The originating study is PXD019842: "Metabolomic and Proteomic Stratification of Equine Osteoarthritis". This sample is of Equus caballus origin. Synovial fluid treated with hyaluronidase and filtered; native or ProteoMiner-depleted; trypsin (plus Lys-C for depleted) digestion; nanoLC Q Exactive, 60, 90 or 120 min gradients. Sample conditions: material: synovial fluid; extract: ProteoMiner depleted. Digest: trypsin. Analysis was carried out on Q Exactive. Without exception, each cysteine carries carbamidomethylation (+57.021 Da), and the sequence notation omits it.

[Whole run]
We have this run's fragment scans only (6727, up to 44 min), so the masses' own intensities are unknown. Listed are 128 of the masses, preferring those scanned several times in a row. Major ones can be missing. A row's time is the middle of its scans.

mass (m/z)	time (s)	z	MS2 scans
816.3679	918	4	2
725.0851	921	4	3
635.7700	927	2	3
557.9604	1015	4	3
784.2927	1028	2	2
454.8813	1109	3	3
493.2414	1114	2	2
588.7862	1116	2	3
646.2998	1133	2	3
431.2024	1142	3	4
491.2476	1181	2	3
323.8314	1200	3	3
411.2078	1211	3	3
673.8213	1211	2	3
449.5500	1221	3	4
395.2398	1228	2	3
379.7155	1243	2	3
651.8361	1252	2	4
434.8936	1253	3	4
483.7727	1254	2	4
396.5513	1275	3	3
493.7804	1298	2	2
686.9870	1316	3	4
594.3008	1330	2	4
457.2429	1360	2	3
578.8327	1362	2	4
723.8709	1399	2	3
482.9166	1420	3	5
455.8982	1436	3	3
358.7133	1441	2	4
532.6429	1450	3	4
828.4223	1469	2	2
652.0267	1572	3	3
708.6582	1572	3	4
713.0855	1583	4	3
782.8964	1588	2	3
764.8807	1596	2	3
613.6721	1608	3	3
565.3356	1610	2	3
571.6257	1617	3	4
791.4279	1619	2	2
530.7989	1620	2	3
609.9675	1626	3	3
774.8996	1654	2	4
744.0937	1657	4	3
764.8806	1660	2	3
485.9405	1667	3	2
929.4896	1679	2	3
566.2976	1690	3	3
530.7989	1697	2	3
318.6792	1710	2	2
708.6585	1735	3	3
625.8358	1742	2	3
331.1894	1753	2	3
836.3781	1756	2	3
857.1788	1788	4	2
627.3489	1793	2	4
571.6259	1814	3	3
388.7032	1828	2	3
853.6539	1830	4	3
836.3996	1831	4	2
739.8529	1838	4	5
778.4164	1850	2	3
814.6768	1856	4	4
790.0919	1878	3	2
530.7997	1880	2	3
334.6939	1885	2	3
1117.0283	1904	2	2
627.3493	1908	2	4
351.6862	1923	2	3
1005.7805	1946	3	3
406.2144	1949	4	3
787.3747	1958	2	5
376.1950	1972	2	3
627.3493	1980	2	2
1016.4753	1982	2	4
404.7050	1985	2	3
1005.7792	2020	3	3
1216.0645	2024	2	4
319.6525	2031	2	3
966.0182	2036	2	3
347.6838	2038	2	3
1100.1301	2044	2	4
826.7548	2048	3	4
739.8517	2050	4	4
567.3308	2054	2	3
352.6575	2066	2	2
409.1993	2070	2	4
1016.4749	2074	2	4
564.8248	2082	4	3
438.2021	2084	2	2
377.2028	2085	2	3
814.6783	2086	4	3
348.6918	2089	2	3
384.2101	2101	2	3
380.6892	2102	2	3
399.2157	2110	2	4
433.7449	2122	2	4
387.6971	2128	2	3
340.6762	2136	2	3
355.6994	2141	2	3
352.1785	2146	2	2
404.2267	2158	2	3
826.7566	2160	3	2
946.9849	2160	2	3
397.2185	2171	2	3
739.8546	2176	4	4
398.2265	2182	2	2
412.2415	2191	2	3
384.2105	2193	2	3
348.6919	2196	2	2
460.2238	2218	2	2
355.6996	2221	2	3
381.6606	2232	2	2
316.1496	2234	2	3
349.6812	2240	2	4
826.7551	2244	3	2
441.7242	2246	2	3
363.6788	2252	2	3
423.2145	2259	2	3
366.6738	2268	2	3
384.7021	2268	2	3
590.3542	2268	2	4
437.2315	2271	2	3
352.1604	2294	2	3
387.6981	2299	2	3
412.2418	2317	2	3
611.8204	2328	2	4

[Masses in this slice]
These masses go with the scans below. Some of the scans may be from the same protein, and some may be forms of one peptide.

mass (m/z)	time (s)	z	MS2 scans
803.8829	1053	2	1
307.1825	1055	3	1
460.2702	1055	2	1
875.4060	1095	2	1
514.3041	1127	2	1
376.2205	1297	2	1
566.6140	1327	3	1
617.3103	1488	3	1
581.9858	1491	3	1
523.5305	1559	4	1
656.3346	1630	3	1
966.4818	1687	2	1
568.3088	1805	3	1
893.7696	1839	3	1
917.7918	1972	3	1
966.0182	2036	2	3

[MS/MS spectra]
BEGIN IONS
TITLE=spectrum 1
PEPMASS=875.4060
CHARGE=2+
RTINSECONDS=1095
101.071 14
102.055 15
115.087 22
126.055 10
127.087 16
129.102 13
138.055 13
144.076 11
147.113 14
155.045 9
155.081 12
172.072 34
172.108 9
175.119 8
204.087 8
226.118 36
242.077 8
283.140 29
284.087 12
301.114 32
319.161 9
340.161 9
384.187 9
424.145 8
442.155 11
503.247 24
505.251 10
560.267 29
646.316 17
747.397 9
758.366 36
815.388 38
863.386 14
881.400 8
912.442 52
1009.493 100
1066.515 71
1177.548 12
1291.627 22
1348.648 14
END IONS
Interpreted peaks: Q immonium at 101.071, E immonium at 102.055, internal GP-CO at 127.087, y(1)-H2O+ at 129.102, a(2)+ at 144.076, y(1)+ at 147.113, b(2)-NH3+ at 155.045, internal GP at 155.081, b(2)+ at 172.072, internal PQ at 226.118, internal GPQ at 283.140, b(3)-NH3+ at 284.087, b(3)+ at 301.114, y(3)+ at 319.161, internal GPQG at 340.161, internal TGPQ at 384.187, b(5)-NH3+ at 442.155, y(5)+ at 503.247, y(11)++ at 505.251, y(6)+ at 560.267, y(14)++ at 646.316, y(8)+ at 758.366, y(9)+ at 815.388, y(10)+ at 912.442, y(11)+ at 1009.493, y(12)+ at 1066.515, y(13)-NH3+ at 1177.548, y(14)+ at 1291.627, y(15)+ at 1348.648
Proposed sequence: NGETGPQGPPGPTGPSGDK
Certainty: confident
Protein: Collagen type III alpha 1 chain (COL3A1, A0A9L0T3T3)

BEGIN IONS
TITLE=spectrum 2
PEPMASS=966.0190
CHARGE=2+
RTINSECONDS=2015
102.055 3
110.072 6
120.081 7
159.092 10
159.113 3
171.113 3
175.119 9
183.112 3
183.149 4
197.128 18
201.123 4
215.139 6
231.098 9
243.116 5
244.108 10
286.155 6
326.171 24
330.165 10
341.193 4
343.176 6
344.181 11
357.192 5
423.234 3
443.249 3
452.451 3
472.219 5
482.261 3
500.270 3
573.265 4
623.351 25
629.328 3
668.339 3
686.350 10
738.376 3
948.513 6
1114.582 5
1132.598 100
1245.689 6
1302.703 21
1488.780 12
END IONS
Interpreted peaks: E immonium at 102.055, F immonium at 120.081, W immonium at 159.092, internal GI at 171.113, y(1)+ at 175.119, internal TV-H2O at 183.112, b(2)-H2O+ at 197.128, internal TV at 201.123, b(2)+ at 215.139, internal TE at 231.098, internal WG at 244.108, internal VW at 286.155, b(3)-H2O+ at 326.171, internal TEV at 330.165, internal VWG at 343.176, b(3)+ at 344.181, internal WGI at 357.192, y(3)+ at 423.234, b(4)+ at 443.249, internal EVWG at 472.219, y(5)+ at 623.351, b(5)+ at 629.328, b(6)-H2O+ at 668.339, b(6)+ at 686.350, y(6)+ at 738.376, y(8)+ at 948.513, y(10)-H2O+ at 1114.582, y(10)+ at 1132.598, y(11)+ at 1245.689, y(12)+ at 1302.703, y(13)+ at 1488.780
Proposed sequence: ITEVWGIPSPIDTVFTR
Certainty: confident
Protein: SMB domain-containing protein (F6VTD3)

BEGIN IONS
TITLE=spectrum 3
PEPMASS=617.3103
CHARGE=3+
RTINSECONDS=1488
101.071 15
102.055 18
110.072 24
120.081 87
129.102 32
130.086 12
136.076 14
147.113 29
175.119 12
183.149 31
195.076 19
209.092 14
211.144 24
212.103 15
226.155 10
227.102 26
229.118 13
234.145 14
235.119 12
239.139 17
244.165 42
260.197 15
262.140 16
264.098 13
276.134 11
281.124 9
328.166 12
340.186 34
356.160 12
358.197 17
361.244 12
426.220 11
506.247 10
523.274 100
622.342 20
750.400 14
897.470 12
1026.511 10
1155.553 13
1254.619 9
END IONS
Interpreted peaks: Q immonium at 101.071, E immonium at 102.055, H immonium at 110.072, F immonium at 120.081, y(1)+ at 175.119, internal PI-CO at 183.149, b(2)-NH3+ at 195.076, internal PI at 211.144, b(2)+ at 212.103, internal VE at 229.118, internal PH at 235.119, y(4)++ at 262.140, internal FQ at 276.134, b(3)-H2O+ at 281.124, y(3)+ at 426.220, y(4)-NH3+ at 506.247, y(4)+ at 523.274, y(5)+ at 622.342, y(6)+ at 750.400, y(7)+ at 897.470, y(8)+ at 1026.511, y(9)+ at 1155.553, y(10)+ at 1254.619
Proposed sequence: NPSSPIVEEFQVPHNR
Certainty: confident
Protein: Complement C1s subcomponent (C1S, A0A9L0SXE9)

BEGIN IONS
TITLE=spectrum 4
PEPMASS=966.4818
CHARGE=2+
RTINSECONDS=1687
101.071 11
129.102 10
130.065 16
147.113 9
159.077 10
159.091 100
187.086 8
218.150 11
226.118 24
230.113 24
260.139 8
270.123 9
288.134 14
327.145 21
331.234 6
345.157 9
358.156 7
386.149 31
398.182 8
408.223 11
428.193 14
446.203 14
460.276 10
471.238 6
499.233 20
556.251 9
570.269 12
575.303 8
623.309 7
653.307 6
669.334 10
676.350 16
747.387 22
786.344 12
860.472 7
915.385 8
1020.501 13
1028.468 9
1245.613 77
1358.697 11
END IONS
Interpreted peaks: b(2)+ at 159.077, W immonium at 159.091, b(3)+ at 230.113, internal LAC at 345.157, b(6)-H2O+ at 556.251, y(11)++ at 623.309, b(7)-H2O+ at 669.334, y(11)+ at 1245.613, y(12)+ at 1358.697
Proposed sequence: ASALACLKVPEANSSWLD
Certainty: unlikely
Other contenders: QLTDMGFPREPAEEALK, unlikely
Protein: Acetyltransferase component of pyruvate dehydrogenase complex (DLAT, A0A9L0TBB9), if the peptide is right

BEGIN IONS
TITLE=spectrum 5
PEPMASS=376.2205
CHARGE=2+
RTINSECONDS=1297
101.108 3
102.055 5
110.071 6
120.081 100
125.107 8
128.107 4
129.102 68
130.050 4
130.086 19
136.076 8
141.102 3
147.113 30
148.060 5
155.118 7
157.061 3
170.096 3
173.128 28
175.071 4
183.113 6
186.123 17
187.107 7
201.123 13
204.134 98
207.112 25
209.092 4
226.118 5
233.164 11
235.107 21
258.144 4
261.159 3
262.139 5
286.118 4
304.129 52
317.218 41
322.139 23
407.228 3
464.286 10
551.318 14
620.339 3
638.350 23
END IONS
Interpreted peaks: K immonium at 101.108, y(1)-H2O+ at 129.102, y(1)-NH3+ at 130.086, y(1)+ at 147.113, y(2)-H2O+ at 186.123, y(2)-NH3+ at 187.107, y(2)+ at 204.134, b(3)-H2O+ at 304.129, y(3)+ at 317.218, b(3)+ at 322.139, y(6)-H2O+ at 620.339, y(6)+ at 638.350
Proposed sequence: LADLLGK with a sodium ion in place of a proton (+21.982 Da); the site is not settled
Certainty: probable
Protein: Cytoplasmic dynein 1 heavy chain 1 (DYNC1H1, A0A9L0TRH1)

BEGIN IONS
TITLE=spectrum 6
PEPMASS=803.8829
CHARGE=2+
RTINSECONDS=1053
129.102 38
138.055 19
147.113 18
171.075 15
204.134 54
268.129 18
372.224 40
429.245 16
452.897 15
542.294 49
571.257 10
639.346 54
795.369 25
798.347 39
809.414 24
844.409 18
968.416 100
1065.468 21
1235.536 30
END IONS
Interpreted peaks: y(1)-H2O+ at 129.102, y(1)+ at 147.113, internal GP(ox) at 171.075, y(2)+ at 204.134, internal P(ox)GP at 268.129, y(4)+ at 372.224, y(5)+ at 429.245, y(6)+ at 542.294, b(6)+ at 571.257, y(7)+ at 639.346, prec-NH3++ at 795.369, b(9)+ at 798.347, y(9)+ at 809.414, b(11)+ at 968.416, b(12)+ at 1065.468, b(14)+ at 1235.536
Proposed sequence: NGERGGP(ox)GGP(ox)GPP(ox)GPAGK
Certainty: possible
Protein: Collagen type III alpha 1 chain (COL3A1, A0A9L0T3T3), if the peptide is right

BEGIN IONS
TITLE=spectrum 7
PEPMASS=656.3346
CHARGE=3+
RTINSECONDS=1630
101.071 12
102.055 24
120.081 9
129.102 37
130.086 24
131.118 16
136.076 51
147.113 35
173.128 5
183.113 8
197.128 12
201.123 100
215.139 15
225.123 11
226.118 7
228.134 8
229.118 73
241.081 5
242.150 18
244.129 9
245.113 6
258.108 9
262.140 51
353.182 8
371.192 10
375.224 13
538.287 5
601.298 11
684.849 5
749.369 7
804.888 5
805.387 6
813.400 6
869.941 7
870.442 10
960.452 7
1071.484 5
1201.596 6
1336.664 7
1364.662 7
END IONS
Interpreted peaks: Q immonium at 101.071, E immonium at 102.055, F immonium at 120.081, y(1)-H2O+ at 129.102, y(1)-NH3+ at 130.086, Y immonium at 136.076, y(1)+ at 147.113, a(2)+ at 201.123, internal LN at 228.134, b(2)+ at 229.118, internal LQ at 242.150, y(2)-H2O+ at 244.129, y(2)-NH3+ at 245.113, internal QE at 258.108, y(2)+ at 262.140, y(6)-H2O++ at 353.182, internal ELQ at 371.192, y(3)+ at 375.224, y(4)+ at 538.287, y(11)++ at 684.849, y(12)++ at 749.369, y(13)-NH3++ at 804.888, y(13)-NH3++ iso1 at 805.387, y(13)++ at 813.400, y(14)++ at 869.941, y(7)+ at 870.442
Proposed sequence: VELQELNDRFANYIDK
Certainty: confident
Protein: Vimentin (VIM, F7B5C4)

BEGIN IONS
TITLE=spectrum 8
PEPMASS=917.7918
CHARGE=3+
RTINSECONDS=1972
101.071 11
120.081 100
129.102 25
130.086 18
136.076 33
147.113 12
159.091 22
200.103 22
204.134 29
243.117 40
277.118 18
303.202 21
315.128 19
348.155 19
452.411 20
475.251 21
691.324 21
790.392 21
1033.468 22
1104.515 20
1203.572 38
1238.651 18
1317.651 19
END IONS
Interpreted peaks: Q immonium at 101.071, F immonium at 120.081, y(1)-H2O+ at 129.102, y(1)-NH3+ at 130.086, y(1)+ at 147.113, internal AQ at 200.103, y(2)+ at 204.134, y(3)+ at 303.202, internal NEA at 315.128, y(5)+ at 475.251, y(7)+ at 691.324, y(8)+ at 790.392, b(9)+ at 1033.468, y(11)+ at 1104.515, b(11)+ at 1203.572
Proposed sequence: DSQEAQRFALGIFAINEAVESGDVGK
Certainty: probable
Protein: Ras GTPase-activating-like protein IQGAP1 (IQGAP1, A0A3Q2HXB2)

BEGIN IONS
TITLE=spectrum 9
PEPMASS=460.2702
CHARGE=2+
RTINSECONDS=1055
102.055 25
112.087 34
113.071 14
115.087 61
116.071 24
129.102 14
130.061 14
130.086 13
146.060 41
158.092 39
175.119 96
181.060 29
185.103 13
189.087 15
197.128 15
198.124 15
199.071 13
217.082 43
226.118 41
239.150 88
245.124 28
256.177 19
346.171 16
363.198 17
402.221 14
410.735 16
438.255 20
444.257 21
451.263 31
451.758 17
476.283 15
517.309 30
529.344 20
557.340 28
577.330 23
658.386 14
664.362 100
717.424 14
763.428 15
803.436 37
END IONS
Interpreted peaks: R-NH3 immonium at 112.087, y(1)-NH3+ at 158.092, y(1)+ at 175.119, internal ST at 189.087, b(2)-NH3+ at 239.150, y(2)-NH3+ at 245.124, b(2)+ at 256.177, y(3)-NH3+ at 346.171, y(3)+ at 363.198, y(7)-NH3++ at 402.221, y(7)++ at 410.735, b(4)+ at 444.257, prec-H2O++ at 451.263, prec-NH3++ at 451.758, y(4)+ at 476.283, a(5)+ at 529.344, b(5)+ at 557.340, y(5)+ at 577.330, b(6)+ at 658.386, y(6)+ at 664.362, y(7)-NH3+ at 803.436
Proposed sequence: VRSTITSR
Certainty: confident
Protein: Inter-alpha-trypsin inhibitor heavy chain 2 (ITIH2, F7DAF6)

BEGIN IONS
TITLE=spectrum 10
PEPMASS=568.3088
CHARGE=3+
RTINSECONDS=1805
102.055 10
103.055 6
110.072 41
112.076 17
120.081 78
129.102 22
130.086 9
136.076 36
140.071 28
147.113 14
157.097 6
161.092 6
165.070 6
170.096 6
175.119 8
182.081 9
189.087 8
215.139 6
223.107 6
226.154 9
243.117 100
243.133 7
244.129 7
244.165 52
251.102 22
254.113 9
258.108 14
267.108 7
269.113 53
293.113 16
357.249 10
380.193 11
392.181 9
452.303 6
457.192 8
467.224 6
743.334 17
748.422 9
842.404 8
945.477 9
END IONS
Interpreted peaks: E immonium at 102.055, H immonium at 110.072, F immonium at 120.081, y(1)-H2O+ at 129.102, y(1)-NH3+ at 130.086, Y immonium at 136.076, y(1)+ at 147.113, a(2)+ at 215.139, y(2)-H2O+ at 226.154, b(2)+ at 243.133, y(2)+ at 244.165, internal EH at 267.108, internal EY at 293.113, y(3)+ at 357.249, b(3)+ at 380.193, internal EYV at 392.181, b(4)+ at 467.224, b(6)+ at 743.334, y(6)+ at 748.422, b(7)+ at 842.404
Proposed sequence: IEHSFEVIEYVLPK
Certainty: confident
Protein: Pregnancy zone protein (LOC100061763, F6REX3)

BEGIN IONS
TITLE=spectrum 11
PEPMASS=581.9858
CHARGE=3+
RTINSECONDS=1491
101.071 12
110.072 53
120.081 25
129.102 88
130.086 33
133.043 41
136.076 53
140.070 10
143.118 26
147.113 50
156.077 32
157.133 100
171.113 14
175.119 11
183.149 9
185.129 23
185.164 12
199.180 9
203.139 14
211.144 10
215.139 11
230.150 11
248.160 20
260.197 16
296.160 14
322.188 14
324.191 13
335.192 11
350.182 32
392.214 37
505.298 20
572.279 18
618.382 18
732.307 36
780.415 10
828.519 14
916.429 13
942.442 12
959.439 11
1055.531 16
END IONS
Interpreted peaks: Q immonium at 101.071, y(1)-H2O+ at 129.102, y(1)-NH3+ at 130.086, C(cam) immonium at 133.043, y(1)+ at 147.113, a(2)+ at 157.133, b(2)+ at 185.129, y(2)-H2O+ at 230.150, y(2)+ at 248.160, y(3)+ at 335.192, y(4)+ at 392.214, y(5)+ at 505.298, y(6)+ at 618.382, y(14)++ at 780.415, y(8)+ at 828.519, b(8)+ at 916.429
Proposed sequence: ALCATRQDPLLIGSTK
Certainty: confident
Protein: Fatty acid synthase (FASN, F7DDN1)

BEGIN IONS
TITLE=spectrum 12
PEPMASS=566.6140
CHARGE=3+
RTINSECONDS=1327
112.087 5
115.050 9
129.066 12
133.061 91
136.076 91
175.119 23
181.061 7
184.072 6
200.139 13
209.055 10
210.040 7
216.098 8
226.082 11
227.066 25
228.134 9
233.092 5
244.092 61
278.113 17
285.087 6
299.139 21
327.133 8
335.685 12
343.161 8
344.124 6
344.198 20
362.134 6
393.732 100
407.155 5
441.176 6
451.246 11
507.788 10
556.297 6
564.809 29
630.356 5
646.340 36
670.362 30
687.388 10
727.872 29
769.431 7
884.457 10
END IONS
Interpreted peaks: R-NH3 immonium at 112.087, Y immonium at 136.076, y(1)+ at 175.119, internal NI-CO at 200.139, a(2)+ at 216.098, b(2)-H2O+ at 226.082, b(2)-NH3+ at 227.066, internal NI at 228.134, b(2)+ at 244.092, internal YN at 278.113, internal YY-CO at 299.139, internal YY at 327.133, y(6)-NH3++ at 335.685, internal NID at 343.161, y(6)++ at 344.198, y(7)++ at 393.732, b(3)+ at 407.155, internal YYN at 441.176, y(8)++ at 451.246, y(9)++ at 507.788, y(10)-NH3++ at 556.297, y(10)++ at 564.809, y(11)++ at 646.340, y(6)-NH3+ at 670.362, y(6)+ at 687.388, y(12)++ at 727.872, y(7)-NH3+ at 769.431, y(8)-NH3+ at 884.457
Proposed sequence: DQYYNIDVPSRTAR
Certainty: confident
Protein: SMB domain-containing protein (F6VTD3)

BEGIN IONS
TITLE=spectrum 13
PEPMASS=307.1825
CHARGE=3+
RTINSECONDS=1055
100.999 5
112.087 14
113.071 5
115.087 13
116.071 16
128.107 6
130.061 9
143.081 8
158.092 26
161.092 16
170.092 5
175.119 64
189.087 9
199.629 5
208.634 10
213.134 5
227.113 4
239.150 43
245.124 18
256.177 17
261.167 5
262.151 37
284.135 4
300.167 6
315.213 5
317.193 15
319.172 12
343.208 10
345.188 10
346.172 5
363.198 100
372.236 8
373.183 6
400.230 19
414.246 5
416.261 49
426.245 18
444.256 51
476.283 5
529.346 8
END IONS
The same neutral mass as scan 9, at another charge and at about the same time. The peaks in common include scan 9's b(2)+, b(4)+, y(1)+, y(3)+ and y(4)+.
Interpreted peaks: R-NH3 immonium at 112.087, y(1)-NH3+ at 158.092, internal ST-CO at 161.092, y(1)+ at 175.119, internal ST at 189.087, b(2)-NH3+ at 239.150, y(2)-NH3+ at 245.124, b(2)+ at 256.177, y(2)+ at 262.151, a(3)+ at 315.213, b(3)+ at 343.208, y(3)-H2O+ at 345.188, y(3)-NH3+ at 346.172, y(3)+ at 363.198, a(4)+ at 416.261, b(4)-H2O+ at 426.245, b(4)+ at 444.256, y(4)+ at 476.283
Proposed sequence: VRSTITSR
Certainty: confident
Protein: Inter-alpha-trypsin inhibitor heavy chain 2 (ITIH2, F7DAF6)

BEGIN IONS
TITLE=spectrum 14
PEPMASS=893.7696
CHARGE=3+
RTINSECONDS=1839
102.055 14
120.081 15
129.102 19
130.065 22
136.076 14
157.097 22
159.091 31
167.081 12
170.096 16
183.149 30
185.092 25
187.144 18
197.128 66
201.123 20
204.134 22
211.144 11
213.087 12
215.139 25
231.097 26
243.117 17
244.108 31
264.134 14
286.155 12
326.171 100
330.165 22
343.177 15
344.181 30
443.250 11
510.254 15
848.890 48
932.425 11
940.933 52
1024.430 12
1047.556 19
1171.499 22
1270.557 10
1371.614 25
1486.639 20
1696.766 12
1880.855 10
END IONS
Relative to scan 2, this peptide measures about 748.26 Da heavier. Recurring here: that scan's b(2)+, b(3)+ and b(4)+. Shifted by that mass: that scan's y(3)+ to 1171.499 (y(9)+ here), y(5)+ to 1371.614 (y(11)+ here), y(6)+ to 1486.639 (y(12)+ here), y(8)+ to 1696.766 (y(14)+ here), y(10)+ to 1880.855 (y(16)+ here).
Interpreted peaks: E immonium at 102.055, F immonium at 120.081, y(1)-H2O+ at 129.102, internal PS-CO at 157.097, W immonium at 159.091, internal PS-H2O at 167.081, internal IP-CO at 183.149, internal PS at 185.092, a(2)+ at 187.144, b(2)-H2O+ at 197.128, internal TV at 201.123, y(2)+ at 204.134, internal IP at 211.144, internal TE-H2O at 213.087, b(2)+ at 215.139, internal TE at 231.097, internal WG at 244.108, internal VW at 286.155, b(3)-H2O+ at 326.171, internal TEV at 330.165, internal VWG at 343.177, b(3)+ at 344.181, b(4)+ at 443.250, internal PSPID at 510.254, y(14)++ at 848.890, y(16)-NH3++ at 932.425, y(16)++ at 940.933, y(8)+ at 1024.430, y(9)+ at 1171.499, y(10)+ at 1270.557, y(11)+ at 1371.614, y(12)+ at 1486.639, y(14)+ at 1696.766, y(16)+ at 1880.855
Proposed sequence: ITEVWGIPSPIDTVFTRCNCEGK
Certainty: confident
Protein: SMB domain-containing protein (F6VTD3)

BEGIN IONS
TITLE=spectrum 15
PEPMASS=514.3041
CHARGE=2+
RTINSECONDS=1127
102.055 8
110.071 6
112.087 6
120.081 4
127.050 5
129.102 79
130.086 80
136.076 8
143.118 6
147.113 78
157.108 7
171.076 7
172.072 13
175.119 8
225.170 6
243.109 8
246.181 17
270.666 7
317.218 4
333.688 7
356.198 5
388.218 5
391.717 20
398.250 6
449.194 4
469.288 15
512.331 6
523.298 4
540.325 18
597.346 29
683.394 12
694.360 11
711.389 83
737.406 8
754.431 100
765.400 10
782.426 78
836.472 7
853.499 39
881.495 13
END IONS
Interpreted peaks: R-NH3 immonium at 112.087, y(1)-H2O+ at 129.102, y(1)-NH3+ at 130.086, y(1)+ at 147.113, internal GN at 172.072, internal AGN at 243.109, y(2)+ at 246.181, b(5)++ at 270.666, y(3)+ at 317.218, b(7)++ at 356.198, b(8)++ at 391.717, b(3)+ at 398.250, b(4)+ at 469.288, a(5)+ at 512.331, b(5)-NH3+ at 523.298, b(5)+ at 540.325, b(6)+ at 597.346, a(7)+ at 683.394, b(7)-NH3+ at 694.360, b(7)+ at 711.389, a(8)+ at 754.431, b(8)-NH3+ at 765.400, b(8)+ at 782.426, a(9)+ at 853.499, b(9)+ at 881.495
Proposed sequence: RLQAAGNAVK
Certainty: confident
Protein: Talin 1 (TLN1, A0A9L0T6A2)

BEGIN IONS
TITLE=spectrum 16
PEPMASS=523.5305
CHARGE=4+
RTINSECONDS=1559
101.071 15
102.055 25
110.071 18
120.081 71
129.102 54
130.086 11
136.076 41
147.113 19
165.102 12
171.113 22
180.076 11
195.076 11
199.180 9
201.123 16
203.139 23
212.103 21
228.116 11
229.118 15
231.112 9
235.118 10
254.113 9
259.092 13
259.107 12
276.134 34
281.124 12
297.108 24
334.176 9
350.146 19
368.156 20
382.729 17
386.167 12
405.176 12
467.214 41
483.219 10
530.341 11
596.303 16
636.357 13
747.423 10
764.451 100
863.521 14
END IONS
Relative to scan 3, this peptide measures about 241.18 Da heavier. The peaks in common include scan 3's b(2)+. Moved by the same mass, divided by the ion's charge: that scan's y(4)+ to 764.451 (y(6)+ here), y(4)++ to 382.729 (y(6)++ here), y(5)+ to 863.521 (y(7)+ here).
Interpreted peaks: Q immonium at 101.071, E immonium at 102.055, H immonium at 110.071, F immonium at 120.081, y(1)-H2O+ at 129.102, y(1)-NH3+ at 130.086, y(1)+ at 147.113, b(2)-NH3+ at 195.076, internal VE-CO at 201.123, b(2)+ at 212.103, internal VE at 229.118, internal PH at 235.118, internal EE at 259.092, internal FQ at 276.134, b(3)-H2O+ at 281.124, b(4)-H2O+ at 368.156, y(6)++ at 382.729, b(4)+ at 386.167, internal EFQ at 405.176, b(5)+ at 483.219, y(4)+ at 530.341, b(6)+ at 596.303, y(6)-NH3+ at 747.423, y(6)+ at 764.451, y(7)+ at 863.521
Proposed sequence: NPSSPIVEEFQVPHNRLK
Certainty: probable
Protein: Complement C1s subcomponent (C1S, A0A9L0SXE9)

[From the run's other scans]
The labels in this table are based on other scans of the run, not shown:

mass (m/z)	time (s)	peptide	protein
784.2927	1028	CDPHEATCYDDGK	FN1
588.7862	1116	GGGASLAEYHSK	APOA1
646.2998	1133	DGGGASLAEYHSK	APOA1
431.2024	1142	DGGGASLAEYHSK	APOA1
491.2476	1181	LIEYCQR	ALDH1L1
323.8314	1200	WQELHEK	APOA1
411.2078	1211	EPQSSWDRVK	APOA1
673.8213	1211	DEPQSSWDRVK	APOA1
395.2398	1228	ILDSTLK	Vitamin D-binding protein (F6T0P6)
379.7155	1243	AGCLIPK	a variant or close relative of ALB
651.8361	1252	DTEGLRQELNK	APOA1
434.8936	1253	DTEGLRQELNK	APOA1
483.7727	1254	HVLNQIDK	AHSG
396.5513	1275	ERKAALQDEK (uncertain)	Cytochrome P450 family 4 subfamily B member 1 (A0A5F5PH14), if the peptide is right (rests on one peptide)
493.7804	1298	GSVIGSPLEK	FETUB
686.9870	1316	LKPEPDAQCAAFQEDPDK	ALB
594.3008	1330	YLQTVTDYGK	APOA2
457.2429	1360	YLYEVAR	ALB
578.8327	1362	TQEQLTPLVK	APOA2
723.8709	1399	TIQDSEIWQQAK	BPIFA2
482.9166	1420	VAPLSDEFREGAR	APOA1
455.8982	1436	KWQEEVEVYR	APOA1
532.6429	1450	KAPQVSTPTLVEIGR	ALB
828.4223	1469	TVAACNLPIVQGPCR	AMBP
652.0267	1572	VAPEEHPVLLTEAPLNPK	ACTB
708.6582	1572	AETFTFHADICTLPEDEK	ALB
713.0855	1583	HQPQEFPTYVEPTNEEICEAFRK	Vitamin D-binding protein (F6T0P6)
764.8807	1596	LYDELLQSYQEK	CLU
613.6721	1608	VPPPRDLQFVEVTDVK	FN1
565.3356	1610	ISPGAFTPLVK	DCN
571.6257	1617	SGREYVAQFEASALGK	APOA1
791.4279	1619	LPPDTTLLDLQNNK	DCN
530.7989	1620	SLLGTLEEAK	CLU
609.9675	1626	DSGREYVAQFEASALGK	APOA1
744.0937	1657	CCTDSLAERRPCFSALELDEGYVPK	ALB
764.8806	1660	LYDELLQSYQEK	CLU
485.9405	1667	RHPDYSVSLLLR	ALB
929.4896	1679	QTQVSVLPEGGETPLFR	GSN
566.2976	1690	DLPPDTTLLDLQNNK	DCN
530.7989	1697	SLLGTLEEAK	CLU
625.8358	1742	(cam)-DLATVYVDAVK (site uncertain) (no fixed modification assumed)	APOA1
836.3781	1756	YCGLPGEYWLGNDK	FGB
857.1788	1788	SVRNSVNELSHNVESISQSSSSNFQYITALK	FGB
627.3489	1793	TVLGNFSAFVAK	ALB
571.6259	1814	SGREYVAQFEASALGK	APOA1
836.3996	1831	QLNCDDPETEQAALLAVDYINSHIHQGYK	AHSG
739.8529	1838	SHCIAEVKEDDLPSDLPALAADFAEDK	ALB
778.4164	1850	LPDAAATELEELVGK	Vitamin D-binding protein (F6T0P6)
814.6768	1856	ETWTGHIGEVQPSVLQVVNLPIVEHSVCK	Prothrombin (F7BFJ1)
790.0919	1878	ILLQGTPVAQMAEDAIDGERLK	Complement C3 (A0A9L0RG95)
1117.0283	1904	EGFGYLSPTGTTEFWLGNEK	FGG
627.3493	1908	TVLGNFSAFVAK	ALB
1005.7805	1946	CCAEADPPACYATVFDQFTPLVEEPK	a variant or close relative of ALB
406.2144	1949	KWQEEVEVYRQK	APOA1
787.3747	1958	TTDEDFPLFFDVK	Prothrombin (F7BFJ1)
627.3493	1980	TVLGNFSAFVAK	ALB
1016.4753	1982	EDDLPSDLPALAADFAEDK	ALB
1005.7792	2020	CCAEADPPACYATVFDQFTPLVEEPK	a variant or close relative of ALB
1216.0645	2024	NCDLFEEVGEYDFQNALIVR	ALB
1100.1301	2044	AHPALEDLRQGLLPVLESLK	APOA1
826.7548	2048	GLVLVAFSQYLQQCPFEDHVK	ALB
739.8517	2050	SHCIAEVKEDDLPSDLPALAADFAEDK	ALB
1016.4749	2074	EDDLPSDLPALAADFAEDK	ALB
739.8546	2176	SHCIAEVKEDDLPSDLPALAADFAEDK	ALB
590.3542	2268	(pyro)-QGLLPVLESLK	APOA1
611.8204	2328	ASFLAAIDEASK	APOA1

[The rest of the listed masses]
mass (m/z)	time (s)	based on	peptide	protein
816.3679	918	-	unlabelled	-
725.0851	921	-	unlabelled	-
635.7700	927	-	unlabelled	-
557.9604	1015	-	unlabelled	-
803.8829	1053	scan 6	NGERGGP(ox)GGP(ox)GPP(ox)GPAGK (only a guess)	COL3A1, if the peptide is right
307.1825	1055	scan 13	VRSTITSR	ITIH2
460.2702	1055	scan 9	VRSTITSR	ITIH2
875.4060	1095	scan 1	NGETGPQGPPGPTGPSGDK	COL3A1
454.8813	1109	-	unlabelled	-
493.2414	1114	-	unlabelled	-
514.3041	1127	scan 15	RLQAAGNAVK	TLN1
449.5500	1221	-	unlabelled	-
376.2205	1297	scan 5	LADLLGK with a sodium ion in place of a proton (+21.982 Da) (unlocalised)	DYNC1H1
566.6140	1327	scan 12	DQYYNIDVPSRTAR	SMB domain-containing protein (F6VTD3)
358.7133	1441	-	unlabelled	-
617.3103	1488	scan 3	NPSSPIVEEFQVPHNR	C1S
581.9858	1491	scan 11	ALCATRQDPLLIGSTK	FASN
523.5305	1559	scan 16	NPSSPIVEEFQVPHNRLK	C1S
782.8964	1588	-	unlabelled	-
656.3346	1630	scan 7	VELQELNDRFANYIDK	VIM
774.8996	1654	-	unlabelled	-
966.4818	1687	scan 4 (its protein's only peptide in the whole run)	ASALACLKVPEANSSWLD (only a guess)	DLAT, if the peptide is right (rests on one peptide)
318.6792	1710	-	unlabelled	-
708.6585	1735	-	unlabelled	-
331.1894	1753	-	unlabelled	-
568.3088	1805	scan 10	IEHSFEVIEYVLPK	Pregnancy zone protein (F6REX3)
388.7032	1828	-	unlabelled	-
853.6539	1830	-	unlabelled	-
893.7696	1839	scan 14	ITEVWGIPSPIDTVFTRCNCEGK	SMB domain-containing protein (F6VTD3)
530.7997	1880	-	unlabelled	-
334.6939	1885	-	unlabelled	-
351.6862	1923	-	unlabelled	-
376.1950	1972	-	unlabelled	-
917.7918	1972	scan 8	DSQEAQRFALGIFAINEAVESGDVGK	IQGAP1
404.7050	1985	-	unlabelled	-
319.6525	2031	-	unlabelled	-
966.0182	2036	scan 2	ITEVWGIPSPIDTVFTR	SMB domain-containing protein (F6VTD3)
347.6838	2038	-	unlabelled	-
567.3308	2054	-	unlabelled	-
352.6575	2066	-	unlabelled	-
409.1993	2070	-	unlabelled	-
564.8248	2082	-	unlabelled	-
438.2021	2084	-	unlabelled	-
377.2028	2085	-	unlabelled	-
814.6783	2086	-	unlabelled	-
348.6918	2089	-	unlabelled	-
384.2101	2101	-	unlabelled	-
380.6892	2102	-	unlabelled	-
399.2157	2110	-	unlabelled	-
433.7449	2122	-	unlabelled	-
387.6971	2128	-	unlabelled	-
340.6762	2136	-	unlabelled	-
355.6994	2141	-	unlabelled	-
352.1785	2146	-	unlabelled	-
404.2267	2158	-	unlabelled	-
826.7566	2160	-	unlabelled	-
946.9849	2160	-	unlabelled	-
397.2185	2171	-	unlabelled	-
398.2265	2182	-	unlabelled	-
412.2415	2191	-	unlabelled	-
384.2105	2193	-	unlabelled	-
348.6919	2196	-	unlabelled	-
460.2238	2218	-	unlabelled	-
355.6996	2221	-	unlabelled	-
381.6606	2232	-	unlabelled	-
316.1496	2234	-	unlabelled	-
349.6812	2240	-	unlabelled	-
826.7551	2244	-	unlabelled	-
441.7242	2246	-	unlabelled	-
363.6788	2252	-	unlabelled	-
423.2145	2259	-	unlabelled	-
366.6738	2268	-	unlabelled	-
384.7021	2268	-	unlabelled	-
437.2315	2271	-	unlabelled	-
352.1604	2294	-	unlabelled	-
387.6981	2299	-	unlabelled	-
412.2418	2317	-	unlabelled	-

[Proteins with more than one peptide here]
- Scans 2, 12 and 14: 3 peptides of SMB domain-containing protein (F6VTD3). These scans cover residues 151-173 and 343-356 of its 374 residues.
- Scans 3 and 16: 2 peptides of Complement C1s subcomponent (C1S, A0A9L0SXE9). These scans cover residues 111-128 of its 710 residues.